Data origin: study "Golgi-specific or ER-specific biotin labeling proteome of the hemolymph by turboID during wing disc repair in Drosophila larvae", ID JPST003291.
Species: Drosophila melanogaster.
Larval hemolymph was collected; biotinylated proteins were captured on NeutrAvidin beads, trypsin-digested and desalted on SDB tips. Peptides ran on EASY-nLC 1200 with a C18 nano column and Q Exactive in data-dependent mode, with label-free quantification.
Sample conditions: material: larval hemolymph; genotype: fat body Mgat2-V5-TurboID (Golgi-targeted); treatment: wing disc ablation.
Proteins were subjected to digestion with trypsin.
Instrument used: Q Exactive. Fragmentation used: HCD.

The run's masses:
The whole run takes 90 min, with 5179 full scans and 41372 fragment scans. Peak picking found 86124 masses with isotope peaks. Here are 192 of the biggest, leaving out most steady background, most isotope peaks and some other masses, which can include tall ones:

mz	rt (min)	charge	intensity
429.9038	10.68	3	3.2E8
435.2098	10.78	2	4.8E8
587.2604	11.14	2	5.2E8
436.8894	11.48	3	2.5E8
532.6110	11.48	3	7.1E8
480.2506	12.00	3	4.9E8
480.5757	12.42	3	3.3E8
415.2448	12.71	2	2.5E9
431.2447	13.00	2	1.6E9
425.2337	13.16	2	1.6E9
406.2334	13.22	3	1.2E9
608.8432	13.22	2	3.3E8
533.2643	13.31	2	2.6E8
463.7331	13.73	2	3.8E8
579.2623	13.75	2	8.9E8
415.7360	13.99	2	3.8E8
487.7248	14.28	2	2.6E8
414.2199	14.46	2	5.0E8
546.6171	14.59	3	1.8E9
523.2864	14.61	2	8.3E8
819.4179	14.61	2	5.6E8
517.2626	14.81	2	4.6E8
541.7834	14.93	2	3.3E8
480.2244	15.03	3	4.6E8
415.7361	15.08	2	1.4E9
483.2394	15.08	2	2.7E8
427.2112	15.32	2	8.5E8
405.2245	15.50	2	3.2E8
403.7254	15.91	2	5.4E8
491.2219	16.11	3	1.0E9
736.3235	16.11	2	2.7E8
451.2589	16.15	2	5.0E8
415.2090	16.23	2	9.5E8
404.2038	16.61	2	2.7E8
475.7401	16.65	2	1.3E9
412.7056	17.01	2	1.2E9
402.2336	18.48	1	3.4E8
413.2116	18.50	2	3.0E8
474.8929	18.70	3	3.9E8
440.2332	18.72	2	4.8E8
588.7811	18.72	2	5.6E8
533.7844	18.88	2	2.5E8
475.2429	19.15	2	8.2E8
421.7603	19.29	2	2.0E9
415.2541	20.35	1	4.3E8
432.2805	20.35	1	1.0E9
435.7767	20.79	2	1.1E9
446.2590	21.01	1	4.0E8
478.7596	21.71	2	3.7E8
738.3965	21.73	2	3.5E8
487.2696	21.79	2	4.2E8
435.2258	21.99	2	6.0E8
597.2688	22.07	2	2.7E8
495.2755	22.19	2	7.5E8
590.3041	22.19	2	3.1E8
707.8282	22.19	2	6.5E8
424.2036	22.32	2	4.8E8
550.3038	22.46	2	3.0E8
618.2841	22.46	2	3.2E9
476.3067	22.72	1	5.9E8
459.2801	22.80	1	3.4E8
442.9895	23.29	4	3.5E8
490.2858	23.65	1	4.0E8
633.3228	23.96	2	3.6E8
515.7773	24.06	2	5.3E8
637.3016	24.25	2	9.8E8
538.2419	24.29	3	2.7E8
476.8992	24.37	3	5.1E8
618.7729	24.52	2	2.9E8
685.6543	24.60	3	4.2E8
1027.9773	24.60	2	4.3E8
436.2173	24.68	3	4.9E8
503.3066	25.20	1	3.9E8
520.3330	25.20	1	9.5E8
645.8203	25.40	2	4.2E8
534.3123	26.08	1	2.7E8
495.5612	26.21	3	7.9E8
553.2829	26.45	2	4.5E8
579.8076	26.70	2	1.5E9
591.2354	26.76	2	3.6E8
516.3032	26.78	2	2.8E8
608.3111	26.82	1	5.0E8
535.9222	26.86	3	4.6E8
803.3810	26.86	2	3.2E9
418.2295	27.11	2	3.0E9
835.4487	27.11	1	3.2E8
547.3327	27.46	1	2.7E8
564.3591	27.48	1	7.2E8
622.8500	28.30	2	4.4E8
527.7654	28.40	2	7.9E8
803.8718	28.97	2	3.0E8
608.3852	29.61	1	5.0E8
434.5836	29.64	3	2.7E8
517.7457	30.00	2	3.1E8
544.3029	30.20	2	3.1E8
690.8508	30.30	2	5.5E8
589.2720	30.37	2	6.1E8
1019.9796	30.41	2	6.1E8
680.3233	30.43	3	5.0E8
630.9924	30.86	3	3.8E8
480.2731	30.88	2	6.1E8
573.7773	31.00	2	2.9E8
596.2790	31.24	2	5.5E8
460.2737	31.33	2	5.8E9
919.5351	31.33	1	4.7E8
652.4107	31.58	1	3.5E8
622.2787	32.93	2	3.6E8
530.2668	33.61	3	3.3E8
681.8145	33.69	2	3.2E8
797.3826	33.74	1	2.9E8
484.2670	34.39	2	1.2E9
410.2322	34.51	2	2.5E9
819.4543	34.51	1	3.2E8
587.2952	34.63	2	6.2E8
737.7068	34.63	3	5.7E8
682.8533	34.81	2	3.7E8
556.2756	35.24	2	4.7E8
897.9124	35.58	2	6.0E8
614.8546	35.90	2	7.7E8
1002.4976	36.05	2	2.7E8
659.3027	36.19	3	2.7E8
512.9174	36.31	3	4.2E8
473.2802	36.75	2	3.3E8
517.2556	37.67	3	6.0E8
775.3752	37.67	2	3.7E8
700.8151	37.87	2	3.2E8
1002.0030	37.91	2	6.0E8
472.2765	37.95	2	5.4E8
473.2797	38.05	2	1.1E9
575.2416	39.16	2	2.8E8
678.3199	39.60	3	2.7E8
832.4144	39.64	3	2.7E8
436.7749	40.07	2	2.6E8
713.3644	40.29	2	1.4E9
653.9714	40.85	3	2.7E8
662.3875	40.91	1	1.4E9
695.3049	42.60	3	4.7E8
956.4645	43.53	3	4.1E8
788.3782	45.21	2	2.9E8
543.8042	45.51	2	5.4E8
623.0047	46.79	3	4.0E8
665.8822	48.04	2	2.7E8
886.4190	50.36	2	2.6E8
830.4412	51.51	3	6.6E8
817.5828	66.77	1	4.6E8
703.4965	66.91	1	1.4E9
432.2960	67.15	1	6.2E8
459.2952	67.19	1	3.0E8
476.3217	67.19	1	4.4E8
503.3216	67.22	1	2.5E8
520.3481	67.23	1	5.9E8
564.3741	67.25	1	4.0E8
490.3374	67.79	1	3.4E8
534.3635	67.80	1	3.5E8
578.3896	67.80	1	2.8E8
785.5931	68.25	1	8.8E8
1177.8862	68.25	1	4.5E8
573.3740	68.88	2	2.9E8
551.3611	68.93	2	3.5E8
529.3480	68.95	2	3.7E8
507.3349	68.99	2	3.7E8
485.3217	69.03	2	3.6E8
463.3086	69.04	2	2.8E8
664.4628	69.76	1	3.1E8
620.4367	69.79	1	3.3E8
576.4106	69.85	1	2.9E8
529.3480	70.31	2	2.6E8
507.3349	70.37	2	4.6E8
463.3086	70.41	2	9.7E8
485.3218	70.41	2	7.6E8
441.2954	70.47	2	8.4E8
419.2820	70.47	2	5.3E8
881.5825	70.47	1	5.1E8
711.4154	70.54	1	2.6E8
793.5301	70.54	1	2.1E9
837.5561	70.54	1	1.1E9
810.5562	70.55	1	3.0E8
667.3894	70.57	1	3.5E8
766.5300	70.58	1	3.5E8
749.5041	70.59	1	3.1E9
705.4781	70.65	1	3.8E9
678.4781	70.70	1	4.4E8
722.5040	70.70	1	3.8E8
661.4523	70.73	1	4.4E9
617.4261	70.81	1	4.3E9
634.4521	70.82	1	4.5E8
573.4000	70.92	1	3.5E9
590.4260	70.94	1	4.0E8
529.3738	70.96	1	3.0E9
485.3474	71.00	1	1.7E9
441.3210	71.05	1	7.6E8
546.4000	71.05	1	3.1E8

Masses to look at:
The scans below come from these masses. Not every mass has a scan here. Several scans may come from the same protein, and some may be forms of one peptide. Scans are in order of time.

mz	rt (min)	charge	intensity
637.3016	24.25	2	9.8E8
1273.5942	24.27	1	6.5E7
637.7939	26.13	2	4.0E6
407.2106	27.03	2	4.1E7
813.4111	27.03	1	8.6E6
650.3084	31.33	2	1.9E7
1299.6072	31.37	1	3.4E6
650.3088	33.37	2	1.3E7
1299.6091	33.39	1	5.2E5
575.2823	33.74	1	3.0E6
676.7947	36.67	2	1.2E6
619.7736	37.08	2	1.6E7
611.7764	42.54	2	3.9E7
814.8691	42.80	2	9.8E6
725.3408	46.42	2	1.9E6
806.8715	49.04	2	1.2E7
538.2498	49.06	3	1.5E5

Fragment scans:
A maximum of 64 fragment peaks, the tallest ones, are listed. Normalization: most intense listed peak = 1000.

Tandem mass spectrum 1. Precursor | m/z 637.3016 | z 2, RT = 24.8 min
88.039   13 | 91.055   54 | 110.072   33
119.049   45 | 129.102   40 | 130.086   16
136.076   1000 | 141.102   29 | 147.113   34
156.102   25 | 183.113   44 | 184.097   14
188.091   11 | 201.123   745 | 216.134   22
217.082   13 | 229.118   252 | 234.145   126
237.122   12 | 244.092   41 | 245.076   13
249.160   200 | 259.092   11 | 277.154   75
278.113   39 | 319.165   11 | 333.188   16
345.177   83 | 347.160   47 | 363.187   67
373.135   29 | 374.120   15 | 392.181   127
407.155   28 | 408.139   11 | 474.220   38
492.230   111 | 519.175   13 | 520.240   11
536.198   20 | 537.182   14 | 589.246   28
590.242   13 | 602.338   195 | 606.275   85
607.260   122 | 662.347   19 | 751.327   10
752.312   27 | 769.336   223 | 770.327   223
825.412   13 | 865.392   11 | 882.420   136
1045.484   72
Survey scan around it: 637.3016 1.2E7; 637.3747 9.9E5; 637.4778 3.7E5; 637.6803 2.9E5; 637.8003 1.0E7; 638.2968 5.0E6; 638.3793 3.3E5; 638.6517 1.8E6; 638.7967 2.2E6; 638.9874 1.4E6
Peptide: DLYLYNEESK
Match confidence: 0.99
From: Larval serum protein 1 alpha chain (Lsp1alpha, P11995)
Peak assignments:
147.113: y1
234.145: y2
363.187: y3
492.230: y4
606.275: y5
769.336: y6
882.420: y7
1045.484: y8
229.118: b2
392.181: b3
129.102: y1-H2O
130.086: y1-NH3
216.134: y2-H2O
345.177: y3-H2O
474.220: y4-H2O
589.246: y5-NH3
751.327: y6-H2O
752.312: y6-NH3
865.392: y7-NH3
88.039: a1
201.123: a2
217.082: internal-ES
244.092: internal-NE
249.160: internal-LY-CO
259.092: internal-EE
277.154: internal-LY
278.113: internal-YN
373.135: internal-NEE
407.155: internal-YNE
520.240: internal-LYNE
536.198: internal-YNEE
136.076: Y immonium

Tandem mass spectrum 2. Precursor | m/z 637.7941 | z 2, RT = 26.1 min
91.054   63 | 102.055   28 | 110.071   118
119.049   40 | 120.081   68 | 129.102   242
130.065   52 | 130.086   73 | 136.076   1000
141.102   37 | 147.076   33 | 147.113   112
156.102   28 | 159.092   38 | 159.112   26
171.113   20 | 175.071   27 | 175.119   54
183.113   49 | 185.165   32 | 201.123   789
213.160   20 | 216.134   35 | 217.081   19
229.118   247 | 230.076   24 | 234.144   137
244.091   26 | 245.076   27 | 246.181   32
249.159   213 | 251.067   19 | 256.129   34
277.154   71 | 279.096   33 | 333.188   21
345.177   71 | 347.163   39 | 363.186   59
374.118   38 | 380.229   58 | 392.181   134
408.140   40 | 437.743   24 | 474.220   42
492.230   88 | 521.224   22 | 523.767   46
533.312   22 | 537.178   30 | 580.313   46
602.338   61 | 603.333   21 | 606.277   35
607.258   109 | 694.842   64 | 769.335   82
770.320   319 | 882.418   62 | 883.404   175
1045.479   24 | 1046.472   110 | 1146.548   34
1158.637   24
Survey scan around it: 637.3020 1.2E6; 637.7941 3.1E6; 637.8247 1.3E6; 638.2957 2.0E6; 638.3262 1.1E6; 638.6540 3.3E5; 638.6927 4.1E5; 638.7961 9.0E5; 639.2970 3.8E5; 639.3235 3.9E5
Relative to scan 1, this peptide measures about 0.98 Da heavier. Shared peaks include scan 1's b2, b3, y1, y2, y3 and y4. Shifted by that mass: that scan's y5 to 607.258, y6 to 770.320, y7 to 883.404, y8 to 1046.472.
Peptide: DLYLYN[Deamidated]EESK
Match confidence: 0.99
From: Larval serum protein 1 alpha chain (Lsp1alpha, P11995)
Peak assignments:
147.113: y1
234.144: y2
363.186: y3
492.230: y4
607.258: y5
770.320: y6
883.404: y7
1046.472: y8
229.118: b2
392.181: b3
129.102: y1-H2O
130.086: y1-NH3
216.134: y2-H2O
345.177: y3-H2O
474.220: y4-H2O
201.123: a2
217.081: internal-ES
245.076: internal-N[Deamidated]E
249.159: internal-LY-CO
277.154: internal-LY
279.096: internal-YN[Deamidated]
374.118: internal-N[Deamidated]EE
408.140: internal-YN[Deamidated]E
521.224: internal-LYN[Deamidated]E
537.178: internal-YN[Deamidated]EE
102.055: E immonium
136.076: Y immonium

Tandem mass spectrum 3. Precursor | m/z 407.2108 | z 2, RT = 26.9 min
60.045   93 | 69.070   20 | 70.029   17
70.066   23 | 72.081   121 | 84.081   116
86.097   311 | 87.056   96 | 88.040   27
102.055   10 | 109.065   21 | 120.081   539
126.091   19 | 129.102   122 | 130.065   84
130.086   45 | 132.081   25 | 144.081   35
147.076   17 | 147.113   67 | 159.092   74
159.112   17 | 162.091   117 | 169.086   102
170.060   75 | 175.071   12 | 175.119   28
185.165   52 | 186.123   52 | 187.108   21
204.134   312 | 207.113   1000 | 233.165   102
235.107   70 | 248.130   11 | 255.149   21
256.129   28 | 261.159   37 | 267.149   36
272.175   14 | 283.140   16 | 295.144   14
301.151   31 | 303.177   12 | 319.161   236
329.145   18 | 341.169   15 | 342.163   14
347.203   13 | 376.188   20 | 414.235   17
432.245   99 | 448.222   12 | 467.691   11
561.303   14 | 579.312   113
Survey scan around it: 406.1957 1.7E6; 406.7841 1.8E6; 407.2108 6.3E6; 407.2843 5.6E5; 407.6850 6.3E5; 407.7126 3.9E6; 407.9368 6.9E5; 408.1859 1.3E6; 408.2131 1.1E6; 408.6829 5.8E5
Peptide: SFFLDGK
Match confidence: 0.99
From: Larval serum protein 1 alpha chain (Lsp1alpha, P11995)
Peak assignments:
147.113: y1
204.134: y2
319.161: y3
432.245: y4
579.312: y5
235.107: b2
129.102: y1-H2O
130.086: y1-NH3
186.123: y2-H2O
187.108: y2-NH3
301.151: y3-H2O
414.235: y4-H2O
561.303: y5-H2O
60.045: a1
207.113: a2
233.165: internal-FL-CO
261.159: internal-FL
267.149: internal-FF-CO
295.144: internal-FF
376.188: internal-FLD
84.081: K-NH3 immonium
86.097: L/I immonium
88.040: D immonium
120.081: F immonium

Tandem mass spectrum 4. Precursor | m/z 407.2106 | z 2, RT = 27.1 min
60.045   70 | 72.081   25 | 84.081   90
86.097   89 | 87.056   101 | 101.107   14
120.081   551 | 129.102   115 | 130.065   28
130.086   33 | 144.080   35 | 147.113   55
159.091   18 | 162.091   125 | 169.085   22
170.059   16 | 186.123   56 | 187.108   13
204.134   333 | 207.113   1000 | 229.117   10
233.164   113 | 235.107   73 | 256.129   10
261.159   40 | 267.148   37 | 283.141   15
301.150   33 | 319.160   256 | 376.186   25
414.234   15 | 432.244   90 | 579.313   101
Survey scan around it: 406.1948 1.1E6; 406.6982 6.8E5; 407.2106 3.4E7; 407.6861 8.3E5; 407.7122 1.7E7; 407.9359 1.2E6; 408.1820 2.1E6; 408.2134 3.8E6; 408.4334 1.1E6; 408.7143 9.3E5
Same precursor as scan 3 and at about the same time. The peaks in common include that scan's b2, y1, y2, y3, y4 and y5.
Peptide: SFFLDGK
Match confidence: 0.99
From: Larval serum protein 1 alpha chain (Lsp1alpha, P11995)
Peak assignments:
147.113: y1
204.134: y2
319.160: y3
432.244: y4
579.313: y5
235.107: b2
129.102: y1-H2O
130.086: y1-NH3
186.123: y2-H2O
187.108: y2-NH3
301.150: y3-H2O
414.234: y4-H2O
60.045: a1
207.113: a2
229.117: internal-LD
233.164: internal-FL-CO
261.159: internal-FL
376.186: internal-FLD
84.081: K-NH3 immonium
86.097: L/I immonium
101.107: K immonium
120.081: F immonium

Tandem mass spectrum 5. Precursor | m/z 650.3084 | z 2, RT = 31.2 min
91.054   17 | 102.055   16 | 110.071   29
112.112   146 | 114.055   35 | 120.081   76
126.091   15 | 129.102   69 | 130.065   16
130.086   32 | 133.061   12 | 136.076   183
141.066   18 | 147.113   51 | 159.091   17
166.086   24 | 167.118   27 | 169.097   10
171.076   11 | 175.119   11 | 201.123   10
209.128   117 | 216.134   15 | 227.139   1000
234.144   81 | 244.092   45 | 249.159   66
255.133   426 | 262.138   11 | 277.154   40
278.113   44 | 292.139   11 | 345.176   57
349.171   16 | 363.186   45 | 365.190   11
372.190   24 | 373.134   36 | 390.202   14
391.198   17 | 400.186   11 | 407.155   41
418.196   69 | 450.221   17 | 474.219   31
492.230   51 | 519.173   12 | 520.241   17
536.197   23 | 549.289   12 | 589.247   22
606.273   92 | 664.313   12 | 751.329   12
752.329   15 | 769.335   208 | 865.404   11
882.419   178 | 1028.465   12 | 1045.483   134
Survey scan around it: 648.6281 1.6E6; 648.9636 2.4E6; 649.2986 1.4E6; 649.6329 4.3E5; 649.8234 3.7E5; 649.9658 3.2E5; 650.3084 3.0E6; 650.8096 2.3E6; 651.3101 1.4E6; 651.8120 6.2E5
Against scan 1, the neutral mass is about 26.01 Da heavier. The peaks in common include scan 1's y1, y2, y3, y4, y5, y6, y7 and y8. Shifted by that mass: that scan's b2 to 255.133, b3 to 418.196.
Peptide: [Delta:H(2)C(2)]-DLYLYNEESK
Match confidence: 0.85
Competing matches: something unlisted, probability 0.15
From: Larval serum protein 1 alpha chain (Lsp1alpha, P11995)
Peak assignments:
147.113: y1
234.144: y2
363.186: y3
492.230: y4
606.273: y5
769.335: y6
882.419: y7
1045.483: y8
255.133: b2
418.196: b3
129.102: y1-H2O
130.086: y1-NH3
216.134: y2-H2O
345.176: y3-H2O
474.219: y4-H2O
589.247: y5-NH3
751.329: y6-H2O
400.186: b3-H2O
114.055: a1
227.139: a2
390.202: a3
244.092: internal-NE
249.159: internal-LY-CO
277.154: internal-LY
278.113: internal-YN
373.134: internal-NEE
391.198: internal-LYN
407.155: internal-YNE
520.241: internal-LYNE
536.197: internal-YNEE
102.055: E immonium
136.076: Y immonium

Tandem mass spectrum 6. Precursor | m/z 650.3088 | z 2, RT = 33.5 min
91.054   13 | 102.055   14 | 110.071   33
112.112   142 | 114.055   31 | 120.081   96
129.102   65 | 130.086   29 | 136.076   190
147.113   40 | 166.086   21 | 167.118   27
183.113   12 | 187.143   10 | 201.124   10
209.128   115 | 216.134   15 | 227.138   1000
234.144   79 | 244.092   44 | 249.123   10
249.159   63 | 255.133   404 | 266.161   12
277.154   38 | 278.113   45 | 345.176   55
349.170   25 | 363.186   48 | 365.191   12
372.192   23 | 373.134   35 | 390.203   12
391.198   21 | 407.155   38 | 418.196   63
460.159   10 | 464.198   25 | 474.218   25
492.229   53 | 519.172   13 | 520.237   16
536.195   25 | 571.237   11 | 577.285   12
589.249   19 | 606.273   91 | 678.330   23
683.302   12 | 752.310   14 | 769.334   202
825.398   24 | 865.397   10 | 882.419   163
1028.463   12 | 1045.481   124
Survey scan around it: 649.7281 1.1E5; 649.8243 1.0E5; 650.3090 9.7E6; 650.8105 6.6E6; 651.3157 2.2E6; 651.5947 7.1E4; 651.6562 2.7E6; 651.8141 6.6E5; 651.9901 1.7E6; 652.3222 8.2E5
Same precursor as scan 5, but 2 min later. Shared peaks include scan 5's y1, y2, y3, y4, y5, y6, y7 and y8.
Peptide: [Delta:H(2)C(2)]-DLYLYNEESK
Match confidence: 0.85
Competing matches: something unlisted, probability 0.15
From: Larval serum protein 1 alpha chain (Lsp1alpha, P11995)
Peak assignments:
147.113: y1
234.144: y2
363.186: y3
492.229: y4
606.273: y5
769.334: y6
882.419: y7
1045.481: y8
255.133: b2
418.196: b3
129.102: y1-H2O
130.086: y1-NH3
216.134: y2-H2O
345.176: y3-H2O
474.218: y4-H2O
589.249: y5-NH3
752.310: y6-NH3
865.397: y7-NH3
1028.463: y8-NH3
114.055: a1
227.138: a2
390.203: a3
244.092: internal-NE
249.159: internal-LY-CO
277.154: internal-LY
278.113: internal-YN
373.134: internal-NEE
391.198: internal-LYN
407.155: internal-YNE
520.237: internal-LYNE
536.195: internal-YNEE
102.055: E immonium
136.076: Y immonium

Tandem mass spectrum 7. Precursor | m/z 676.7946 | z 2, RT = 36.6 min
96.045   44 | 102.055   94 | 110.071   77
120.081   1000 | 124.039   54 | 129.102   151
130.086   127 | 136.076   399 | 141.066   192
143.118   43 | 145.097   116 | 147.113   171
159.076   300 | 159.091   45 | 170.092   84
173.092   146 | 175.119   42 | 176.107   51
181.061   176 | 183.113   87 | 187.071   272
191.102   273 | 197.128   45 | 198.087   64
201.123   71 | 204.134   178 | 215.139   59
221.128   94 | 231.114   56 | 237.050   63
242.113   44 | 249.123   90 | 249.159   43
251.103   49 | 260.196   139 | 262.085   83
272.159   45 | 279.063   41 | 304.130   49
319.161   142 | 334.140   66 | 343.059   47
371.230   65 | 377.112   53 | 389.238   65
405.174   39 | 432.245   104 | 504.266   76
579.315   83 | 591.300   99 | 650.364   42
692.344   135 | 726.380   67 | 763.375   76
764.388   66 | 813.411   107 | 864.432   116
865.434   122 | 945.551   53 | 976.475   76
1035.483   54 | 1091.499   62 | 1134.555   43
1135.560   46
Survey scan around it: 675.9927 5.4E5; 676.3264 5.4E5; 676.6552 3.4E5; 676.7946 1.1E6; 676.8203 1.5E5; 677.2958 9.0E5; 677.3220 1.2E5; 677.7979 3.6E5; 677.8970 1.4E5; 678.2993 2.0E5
Compared with scan 3, the neutral mass is about 539.17 Da heavier. The peaks in common include scan 3's y1, y2, y3, y4 and y5.
Peptide: NM[Oxidation]DYSFFLDGK
Match confidence: 0.99
From: Larval serum protein 1 alpha chain (Lsp1alpha, P11995)
Peak assignments:
147.113: y1
204.134: y2
319.161: y3
432.245: y4
579.315: y5
726.380: y6
813.411: y7
976.475: y8
1091.499: y9
262.085: b2
377.112: b3
129.102: y1-H2O
130.086: y1-NH3
198.087: b2-CH4SO
120.081: F immonium
136.076: Y immonium

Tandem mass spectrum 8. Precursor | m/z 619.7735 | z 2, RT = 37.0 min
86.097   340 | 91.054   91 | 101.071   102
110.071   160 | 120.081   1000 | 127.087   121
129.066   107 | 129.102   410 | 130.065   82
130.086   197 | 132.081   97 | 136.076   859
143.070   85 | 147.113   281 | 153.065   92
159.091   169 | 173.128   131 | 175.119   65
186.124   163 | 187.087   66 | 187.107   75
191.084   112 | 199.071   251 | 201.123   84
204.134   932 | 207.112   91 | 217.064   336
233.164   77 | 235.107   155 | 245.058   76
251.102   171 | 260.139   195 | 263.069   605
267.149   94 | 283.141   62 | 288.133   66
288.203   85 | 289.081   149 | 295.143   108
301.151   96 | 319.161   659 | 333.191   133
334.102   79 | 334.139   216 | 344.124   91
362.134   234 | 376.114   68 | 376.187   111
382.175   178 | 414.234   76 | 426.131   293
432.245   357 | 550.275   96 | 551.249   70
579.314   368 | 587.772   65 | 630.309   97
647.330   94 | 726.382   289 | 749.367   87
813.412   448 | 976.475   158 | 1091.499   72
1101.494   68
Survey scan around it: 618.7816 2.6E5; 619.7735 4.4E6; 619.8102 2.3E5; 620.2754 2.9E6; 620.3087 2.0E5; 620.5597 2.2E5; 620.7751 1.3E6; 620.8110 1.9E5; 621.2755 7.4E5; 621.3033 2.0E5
Against scan 7, this peptide measures about 114.04 Da lighter. The peaks in common include scan 7's y2, y3, y4, y5, y6, y7, y8 and y9. Shifted by that mass: that scan's b3 to 263.069 (b2 here).
Peptide: M[Oxidation]DYSFFLDGK
Match confidence: 0.99
From: Larval serum protein 1 alpha chain (Lsp1alpha, P11995)
Peak assignments:
147.113: y1
204.134: y2
319.161: y3
432.245: y4
579.314: y5
726.382: y6
813.412: y7
976.475: y8
1091.499: y9
263.069: b2
426.131: b3
129.102: y1-H2O
130.086: y1-NH3
186.124: y2-H2O
187.107: y2-NH3
301.151: y3-H2O
414.234: y4-H2O
199.071: b2-CH4SO
245.058: b2-H2O
362.134: b3-CH4SO
587.772: parent-CH4SO 2+
207.112: internal-SF-CO
235.107: internal-SF
251.102: internal-YS
267.149: internal-FF-CO
295.143: internal-FF
376.187: internal-FLD
382.175: internal-SFF
86.097: L/I immonium
120.081: F immonium
136.076: Y immonium

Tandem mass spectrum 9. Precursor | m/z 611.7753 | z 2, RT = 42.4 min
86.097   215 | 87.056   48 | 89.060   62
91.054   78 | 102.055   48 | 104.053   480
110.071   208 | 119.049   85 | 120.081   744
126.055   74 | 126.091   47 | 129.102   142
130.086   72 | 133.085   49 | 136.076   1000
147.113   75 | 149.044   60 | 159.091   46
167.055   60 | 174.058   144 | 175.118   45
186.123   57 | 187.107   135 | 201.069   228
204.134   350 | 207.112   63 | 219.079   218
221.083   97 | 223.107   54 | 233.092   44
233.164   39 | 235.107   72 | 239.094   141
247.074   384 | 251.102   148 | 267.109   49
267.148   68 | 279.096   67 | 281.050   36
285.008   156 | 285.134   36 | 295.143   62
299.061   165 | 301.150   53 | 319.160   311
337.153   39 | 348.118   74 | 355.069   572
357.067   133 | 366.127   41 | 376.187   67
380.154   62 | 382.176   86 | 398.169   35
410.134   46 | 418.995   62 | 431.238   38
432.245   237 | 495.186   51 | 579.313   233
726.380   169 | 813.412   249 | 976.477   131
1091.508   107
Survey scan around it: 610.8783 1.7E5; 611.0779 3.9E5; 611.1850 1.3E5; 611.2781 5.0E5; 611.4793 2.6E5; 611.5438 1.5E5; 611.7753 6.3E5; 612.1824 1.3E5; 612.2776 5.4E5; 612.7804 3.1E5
Compared with scan 8, this peptide measures about 16.00 Da lighter. Shared peaks include that scan's y2, y3, y4, y5, y6, y7, y8 and y9. Shifted by that mass: scan 8's b2 to 247.074, b3 to 410.134.
Peptide: MDYSFFLDGK
Match confidence: 0.99
From: Larval serum protein 1 alpha chain (Lsp1alpha, P11995)
Peak assignments:
147.113: y1
204.134: y2
319.160: y3
432.245: y4
579.313: y5
726.380: y6
813.412: y7
976.477: y8
1091.508: y9
247.074: b2
410.134: b3
129.102: y1-H2O
130.086: y1-NH3
186.123: y2-H2O
187.107: y2-NH3
301.150: y3-H2O
219.079: a2
207.112: internal-SF-CO
223.107: internal-YS-CO
233.092: internal-YS-H2O
235.107: internal-SF
251.102: internal-YS
267.148: internal-FF-CO
279.096: internal-DY
295.143: internal-FF
348.118: internal-DYS-H2O
366.127: internal-DYS
376.187: internal-FLD
382.176: internal-SFF
398.169: internal-YSF
86.097: L/I immonium
104.053: M immonium
120.081: F immonium
136.076: Y immonium

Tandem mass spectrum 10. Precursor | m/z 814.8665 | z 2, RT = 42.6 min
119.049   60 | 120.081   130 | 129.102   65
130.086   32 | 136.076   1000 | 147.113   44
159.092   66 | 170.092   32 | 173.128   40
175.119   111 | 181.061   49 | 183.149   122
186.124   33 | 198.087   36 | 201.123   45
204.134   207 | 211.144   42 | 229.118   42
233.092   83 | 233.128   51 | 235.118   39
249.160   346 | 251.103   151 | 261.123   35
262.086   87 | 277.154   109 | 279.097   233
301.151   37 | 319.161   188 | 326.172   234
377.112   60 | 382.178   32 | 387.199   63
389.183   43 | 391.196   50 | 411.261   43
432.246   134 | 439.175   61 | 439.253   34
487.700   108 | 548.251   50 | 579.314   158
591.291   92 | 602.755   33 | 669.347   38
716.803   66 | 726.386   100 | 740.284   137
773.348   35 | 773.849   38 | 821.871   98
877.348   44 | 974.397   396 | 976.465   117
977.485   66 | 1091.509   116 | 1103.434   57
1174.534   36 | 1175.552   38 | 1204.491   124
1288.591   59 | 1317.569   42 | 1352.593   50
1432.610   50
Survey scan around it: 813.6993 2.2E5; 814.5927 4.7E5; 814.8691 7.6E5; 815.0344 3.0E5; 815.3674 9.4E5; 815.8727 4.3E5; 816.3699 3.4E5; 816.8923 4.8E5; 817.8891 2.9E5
Compared with scan 7, this peptide measures about 276.14 Da heavier. The peaks in common include scan 7's y1, y2, y3, y4, y5, y6, y8 and y9.
Peptide: YLNM[Oxidation]DYSFFLDGK
Match confidence: 0.99
From: Larval serum protein 1 alpha chain (Lsp1alpha, P11995)
Peak assignments:
147.113: y1
204.134: y2
319.161: y3
432.246: y4
579.314: y5
726.386: y6
976.465: y8
1091.509: y9
1352.593: y11
277.154: b2
391.196: b3
129.102: y1-H2O
130.086: y1-NH3
186.124: y2-H2O
301.151: y3-H2O
1288.591: y11-CH4SO
249.160: a2
201.123: internal-LD-CO
229.118: internal-LD
233.092: internal-YS-H2O
251.103: internal-YS
262.086: internal-NM[Oxidation]
279.097: internal-DY
377.112: internal-NM[Oxidation]D
382.178: internal-SFF
120.081: F immonium
136.076: Y immonium

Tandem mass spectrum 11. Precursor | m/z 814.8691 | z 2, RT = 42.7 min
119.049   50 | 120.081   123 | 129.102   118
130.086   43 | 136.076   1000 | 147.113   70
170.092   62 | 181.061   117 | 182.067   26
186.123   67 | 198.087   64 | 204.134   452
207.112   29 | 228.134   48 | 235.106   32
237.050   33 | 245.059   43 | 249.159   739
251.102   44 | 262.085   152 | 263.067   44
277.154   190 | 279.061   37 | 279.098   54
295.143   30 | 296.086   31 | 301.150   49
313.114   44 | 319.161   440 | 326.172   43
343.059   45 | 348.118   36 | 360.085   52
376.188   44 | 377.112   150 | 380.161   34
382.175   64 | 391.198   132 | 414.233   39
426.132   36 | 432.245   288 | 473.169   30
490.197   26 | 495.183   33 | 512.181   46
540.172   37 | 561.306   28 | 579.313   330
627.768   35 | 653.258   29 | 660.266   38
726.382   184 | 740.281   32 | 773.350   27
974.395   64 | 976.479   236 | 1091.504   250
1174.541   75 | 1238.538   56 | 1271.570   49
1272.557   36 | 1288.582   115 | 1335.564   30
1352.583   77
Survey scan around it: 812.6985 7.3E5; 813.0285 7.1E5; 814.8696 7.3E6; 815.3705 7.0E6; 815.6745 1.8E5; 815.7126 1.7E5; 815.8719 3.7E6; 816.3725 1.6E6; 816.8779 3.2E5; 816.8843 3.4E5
The same precursor as scan 10 and at about the same time. Recurring here: scan 10's y2, y3, y4, y5, y6, y8, y9 and y11.
Peptide: YLNM[Oxidation]DYSFFLDGK
Match confidence: 0.99
From: Larval serum protein 1 alpha chain (Lsp1alpha, P11995)
Peak assignments:
147.113: y1
204.134: y2
319.161: y3
432.245: y4
579.313: y5
726.382: y6
976.479: y8
1091.504: y9
1238.538: y10
1352.583: y11
277.154: b2
391.198: b3
653.258: b5
129.102: y1-H2O
130.086: y1-NH3
186.123: y2-H2O
301.150: y3-H2O
414.233: y4-H2O
561.306: y5-H2O
1174.541: y10-CH4SO
1288.582: y11-CH4SO
1335.564: y11-NH3
249.159: a2
207.112: internal-SF-CO
228.134: internal-LN
235.106: internal-SF
251.102: internal-YS
262.085: internal-NM[Oxidation]
263.067: internal-M[Oxidation]D
279.098: internal-DY
295.143: internal-FF
376.188: internal-FLD
377.112: internal-NM[Oxidation]D
382.175: internal-SFF
426.132: internal-M[Oxidation]DY
490.197: internal-LNM[Oxidation]D
540.172: internal-NM[Oxidation]DY
120.081: F immonium
136.076: Y immonium

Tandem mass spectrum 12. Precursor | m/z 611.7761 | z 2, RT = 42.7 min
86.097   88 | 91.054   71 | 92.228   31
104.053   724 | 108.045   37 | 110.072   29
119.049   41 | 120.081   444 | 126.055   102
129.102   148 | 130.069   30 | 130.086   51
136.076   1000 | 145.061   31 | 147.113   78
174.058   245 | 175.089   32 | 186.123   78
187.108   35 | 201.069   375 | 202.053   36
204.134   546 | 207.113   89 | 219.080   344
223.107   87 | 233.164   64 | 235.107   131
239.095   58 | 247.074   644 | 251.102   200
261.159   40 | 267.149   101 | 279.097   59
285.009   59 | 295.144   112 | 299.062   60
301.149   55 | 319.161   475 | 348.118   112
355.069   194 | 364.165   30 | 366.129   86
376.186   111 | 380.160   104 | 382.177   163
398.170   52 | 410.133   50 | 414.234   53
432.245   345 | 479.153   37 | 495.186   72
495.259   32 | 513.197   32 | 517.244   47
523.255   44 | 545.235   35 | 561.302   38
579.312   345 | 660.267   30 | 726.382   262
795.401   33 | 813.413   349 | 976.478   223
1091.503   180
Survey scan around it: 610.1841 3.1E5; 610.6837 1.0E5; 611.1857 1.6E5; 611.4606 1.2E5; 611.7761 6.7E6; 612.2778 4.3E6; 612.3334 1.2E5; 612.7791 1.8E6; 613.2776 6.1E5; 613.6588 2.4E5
The same precursor as scan 9 and at about the same time. The peaks in common include that scan's y2, y3, y4, y5, y6, y7, y8 and y9.
Peptide: MDYSFFLDGK
Match confidence: 0.99
From: Larval serum protein 1 alpha chain (Lsp1alpha, P11995)
Peak assignments:
147.113: y1
204.134: y2
319.161: y3
432.245: y4
579.312: y5
726.382: y6
813.413: y7
976.478: y8
1091.503: y9
247.074: b2
410.133: b3
129.102: y1-H2O
130.086: y1-NH3
186.123: y2-H2O
187.108: y2-NH3
301.149: y3-H2O
414.234: y4-H2O
561.302: y5-H2O
795.401: y7-H2O
219.080: a2
207.113: internal-SF-CO
223.107: internal-YS-CO
233.164: internal-FL-CO
235.107: internal-SF
251.102: internal-YS
261.159: internal-FL
267.149: internal-FF-CO
279.097: internal-DY
295.144: internal-FF
348.118: internal-DYS-H2O
364.165: internal-SFF-H2O
366.129: internal-DYS
376.186: internal-FLD
380.160: internal-YSF-H2O
382.177: internal-SFF
398.170: internal-YSF
495.259: internal-SFFL
513.197: internal-DYSF
523.255: internal-FFLD
545.235: internal-YSFF
86.097: L/I immonium
104.053: M immonium
120.081: F immonium
136.076: Y immonium

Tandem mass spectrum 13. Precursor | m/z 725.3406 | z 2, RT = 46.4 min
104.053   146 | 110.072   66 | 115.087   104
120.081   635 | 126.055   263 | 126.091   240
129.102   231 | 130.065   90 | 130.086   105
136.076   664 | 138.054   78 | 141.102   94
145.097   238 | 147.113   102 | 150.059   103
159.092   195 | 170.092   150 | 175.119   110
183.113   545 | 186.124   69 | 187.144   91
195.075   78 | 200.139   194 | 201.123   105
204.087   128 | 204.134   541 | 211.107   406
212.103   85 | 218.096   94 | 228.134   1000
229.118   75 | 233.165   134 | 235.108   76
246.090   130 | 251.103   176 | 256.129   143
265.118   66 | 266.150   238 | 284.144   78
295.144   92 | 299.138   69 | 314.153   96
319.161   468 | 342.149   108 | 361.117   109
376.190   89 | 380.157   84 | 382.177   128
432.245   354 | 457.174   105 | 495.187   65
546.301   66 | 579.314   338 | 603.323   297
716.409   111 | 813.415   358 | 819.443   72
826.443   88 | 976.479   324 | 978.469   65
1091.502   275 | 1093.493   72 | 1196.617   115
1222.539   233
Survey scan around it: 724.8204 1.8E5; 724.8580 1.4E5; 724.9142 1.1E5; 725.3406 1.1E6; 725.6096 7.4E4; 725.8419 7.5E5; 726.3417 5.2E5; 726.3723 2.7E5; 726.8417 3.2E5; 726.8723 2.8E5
Against scan 12, the neutral mass is about 227.13 Da heavier. Recurring here: scan 12's y1, y2, y3, y4, y5, y7, y8 and y9.
Peptide: LNMDYSFFLDGK
Match confidence: 0.99
From: Larval serum protein 1 alpha chain (Lsp1alpha, P11995)
Peak assignments:
147.113: y1
204.134: y2
319.161: y3
432.245: y4
579.314: y5
813.415: y7
976.479: y8
1091.502: y9
1222.539: y10
228.134: b2
129.102: y1-H2O
130.086: y1-NH3
186.124: y2-H2O
211.107: b2-NH3
342.149: b3-NH3
457.174: b4-NH3
200.139: a2
201.123: internal-LD-CO
218.096: internal-NM-CO
229.118: internal-LD
235.108: internal-SF
246.090: internal-NM
251.103: internal-YS
295.144: internal-FF
361.117: internal-NMD
376.190: internal-FLD
382.177: internal-SFF
104.053: M immonium
120.081: F immonium
136.076: Y immonium

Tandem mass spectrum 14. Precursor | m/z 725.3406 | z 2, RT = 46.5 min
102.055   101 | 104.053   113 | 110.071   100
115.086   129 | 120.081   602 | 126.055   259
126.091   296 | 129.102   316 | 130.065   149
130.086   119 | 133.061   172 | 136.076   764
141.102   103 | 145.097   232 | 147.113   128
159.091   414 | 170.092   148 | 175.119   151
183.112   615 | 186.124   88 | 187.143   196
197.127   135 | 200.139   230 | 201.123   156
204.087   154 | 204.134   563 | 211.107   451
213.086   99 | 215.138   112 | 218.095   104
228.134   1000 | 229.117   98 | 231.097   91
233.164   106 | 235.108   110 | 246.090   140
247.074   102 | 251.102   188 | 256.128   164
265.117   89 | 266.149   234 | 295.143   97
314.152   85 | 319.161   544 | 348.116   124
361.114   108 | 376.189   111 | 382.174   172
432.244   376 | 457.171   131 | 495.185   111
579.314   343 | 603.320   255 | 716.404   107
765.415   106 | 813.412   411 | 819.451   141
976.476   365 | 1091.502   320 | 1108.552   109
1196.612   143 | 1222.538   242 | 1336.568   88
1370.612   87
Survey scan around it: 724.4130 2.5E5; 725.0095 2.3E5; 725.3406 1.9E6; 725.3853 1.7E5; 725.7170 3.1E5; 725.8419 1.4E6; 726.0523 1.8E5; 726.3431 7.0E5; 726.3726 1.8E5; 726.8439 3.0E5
Same precursor as scan 13 and at about the same time. Shared peaks include that scan's y2, y3, y4, y5, y7, y8, y9 and y10.
Peptide: LNMDYSFFLDGK
Match confidence: 0.99
From: Larval serum protein 1 alpha chain (Lsp1alpha, P11995)
Peak assignments:
147.113: y1
204.134: y2
319.161: y3
432.244: y4
579.314: y5
813.412: y7
976.476: y8
1091.502: y9
1222.538: y10
228.134: b2
129.102: y1-H2O
130.086: y1-NH3
186.124: y2-H2O
211.107: b2-NH3
457.171: b4-NH3
200.139: a2
201.123: internal-LD-CO
218.095: internal-NM-CO
229.117: internal-LD
235.108: internal-SF
246.090: internal-NM
247.074: internal-MD
251.102: internal-YS
295.143: internal-FF
361.114: internal-NMD
376.189: internal-FLD
382.174: internal-SFF
104.053: M immonium
120.081: F immonium
136.076: Y immonium

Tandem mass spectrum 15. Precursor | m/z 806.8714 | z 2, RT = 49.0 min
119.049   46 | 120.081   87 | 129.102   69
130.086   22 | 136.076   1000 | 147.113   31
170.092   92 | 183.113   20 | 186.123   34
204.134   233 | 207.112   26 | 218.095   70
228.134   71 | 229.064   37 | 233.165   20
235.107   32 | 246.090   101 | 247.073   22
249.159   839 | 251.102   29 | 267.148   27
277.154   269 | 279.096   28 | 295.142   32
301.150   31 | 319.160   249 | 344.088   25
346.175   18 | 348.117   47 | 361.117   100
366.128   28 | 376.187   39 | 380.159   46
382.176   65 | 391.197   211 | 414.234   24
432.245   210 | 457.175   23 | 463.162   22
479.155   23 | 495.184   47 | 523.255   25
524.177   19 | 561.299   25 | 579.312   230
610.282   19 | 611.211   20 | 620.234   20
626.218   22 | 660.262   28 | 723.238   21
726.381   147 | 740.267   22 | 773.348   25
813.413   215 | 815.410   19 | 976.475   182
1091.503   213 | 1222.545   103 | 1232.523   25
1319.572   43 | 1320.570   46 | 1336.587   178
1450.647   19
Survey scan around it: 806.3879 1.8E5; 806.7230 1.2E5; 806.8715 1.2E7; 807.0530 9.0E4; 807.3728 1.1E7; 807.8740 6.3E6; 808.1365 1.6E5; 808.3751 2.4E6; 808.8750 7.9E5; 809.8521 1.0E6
Against scan 10, the neutral mass is about 15.99 Da lighter. Shared peaks include that scan's y1, y2, y3, y4, y5, y6, y8 and y9. Shifted by that mass: scan 10's y11 to 1336.587.
Peptide: YLNMDYSFFLDGK
Match confidence: 0.99
From: Larval serum protein 1 alpha chain (Lsp1alpha, P11995)
Peak assignments:
147.113: y1
204.134: y2
319.160: y3
432.245: y4
579.312: y5
726.381: y6
813.413: y7
976.475: y8
1091.503: y9
1222.545: y10
1336.587: y11
277.154: b2
391.197: b3
129.102: y1-H2O
130.086: y1-NH3
186.123: y2-H2O
301.150: y3-H2O
414.234: y4-H2O
561.299: y5-H2O
620.234: b5-NH3
249.159: a2
207.112: internal-SF-CO
218.095: internal-NM-CO
228.134: internal-LN
235.107: internal-SF
246.090: internal-NM
247.073: internal-MD
251.102: internal-YS
267.148: internal-FF-CO
279.096: internal-DY
295.142: internal-FF
348.117: internal-DYS-H2O
361.117: internal-NMD
366.128: internal-DYS
376.187: internal-FLD
382.176: internal-SFF
523.255: internal-FFLD
524.177: internal-NMDY
120.081: F immonium
136.076: Y immonium

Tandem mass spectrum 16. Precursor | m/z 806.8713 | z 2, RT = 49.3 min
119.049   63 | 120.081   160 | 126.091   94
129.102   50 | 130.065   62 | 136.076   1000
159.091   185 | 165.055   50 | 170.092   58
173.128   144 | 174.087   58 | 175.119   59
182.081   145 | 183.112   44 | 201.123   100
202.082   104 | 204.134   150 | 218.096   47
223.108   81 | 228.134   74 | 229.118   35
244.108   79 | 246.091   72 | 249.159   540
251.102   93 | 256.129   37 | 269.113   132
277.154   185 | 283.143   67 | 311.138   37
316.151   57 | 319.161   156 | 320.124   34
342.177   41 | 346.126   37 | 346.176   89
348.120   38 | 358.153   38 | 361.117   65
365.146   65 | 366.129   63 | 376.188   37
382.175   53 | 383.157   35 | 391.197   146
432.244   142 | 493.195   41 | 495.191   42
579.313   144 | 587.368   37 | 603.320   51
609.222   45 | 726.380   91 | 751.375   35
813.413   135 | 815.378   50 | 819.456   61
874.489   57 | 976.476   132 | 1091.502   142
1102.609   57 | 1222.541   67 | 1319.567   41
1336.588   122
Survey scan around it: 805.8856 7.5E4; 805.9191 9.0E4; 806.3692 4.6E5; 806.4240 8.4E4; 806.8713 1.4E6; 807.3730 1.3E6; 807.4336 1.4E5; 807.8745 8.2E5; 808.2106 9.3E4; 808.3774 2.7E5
Same precursor as scan 15 and at about the same time. The peaks in common include that scan's y4, y5, y6, y7, y8, y9, y10 and y11.
Peptide: YLNMDYSFFLDGK
Match confidence: 0.99
From: Larval serum protein 1 alpha chain (Lsp1alpha, P11995)
Peak assignments:
204.134: y2
319.161: y3
432.244: y4
579.313: y5
726.380: y6
813.413: y7
976.476: y8
1091.502: y9
1222.541: y10
1336.588: y11
277.154: b2
391.197: b3
129.102: y1-H2O
1319.567: y11-NH3
249.159: a2
201.123: internal-LD-CO
218.096: internal-NM-CO
223.108: internal-YS-CO
228.134: internal-LN
229.118: internal-LD
246.091: internal-NM
251.102: internal-YS
348.120: internal-DYS-H2O
361.117: internal-NMD
366.129: internal-DYS
376.188: internal-FLD
382.175: internal-SFF
120.081: F immonium
136.076: Y immonium

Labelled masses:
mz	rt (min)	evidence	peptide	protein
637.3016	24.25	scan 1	DLYLYNEESK	Lsp1alpha
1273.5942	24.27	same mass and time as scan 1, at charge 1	DLYLYNEESK	Lsp1alpha
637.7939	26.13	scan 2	DLYLYN[Deamidated]EESK	Lsp1alpha
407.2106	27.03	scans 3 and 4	SFFLDGK	Lsp1alpha
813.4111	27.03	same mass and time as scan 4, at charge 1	SFFLDGK	Lsp1alpha
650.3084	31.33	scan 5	[Delta:H(2)C(2)]-DLYLYNEESK	Lsp1alpha
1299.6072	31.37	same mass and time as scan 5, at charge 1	[Delta:H(2)C(2)]-DLYLYNEESK	Lsp1alpha
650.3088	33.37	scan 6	[Delta:H(2)C(2)]-DLYLYNEESK	Lsp1alpha
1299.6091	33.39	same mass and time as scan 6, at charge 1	[Delta:H(2)C(2)]-DLYLYNEESK	Lsp1alpha
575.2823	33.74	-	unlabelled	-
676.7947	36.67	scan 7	NM[Oxidation]DYSFFLDGK	Lsp1alpha
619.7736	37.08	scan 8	M[Oxidation]DYSFFLDGK	Lsp1alpha
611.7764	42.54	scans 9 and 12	MDYSFFLDGK	Lsp1alpha
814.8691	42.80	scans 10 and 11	YLNM[Oxidation]DYSFFLDGK	Lsp1alpha
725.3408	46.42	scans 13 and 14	LNMDYSFFLDGK	Lsp1alpha
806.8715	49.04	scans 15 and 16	YLNMDYSFFLDGK	Lsp1alpha
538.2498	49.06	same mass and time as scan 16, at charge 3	YLNMDYSFFLDGK	Lsp1alpha

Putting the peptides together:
- Scans 1, 2, 3, 4, 5, 6, 7, 8, 9, 10, 11, 12, 13, 14, 15 and 16: 6 peptides of Larval serum protein 1 alpha chain (Lsp1alpha, P11995). These scans cover residues 304-313 and 329-341 of its 816 residues.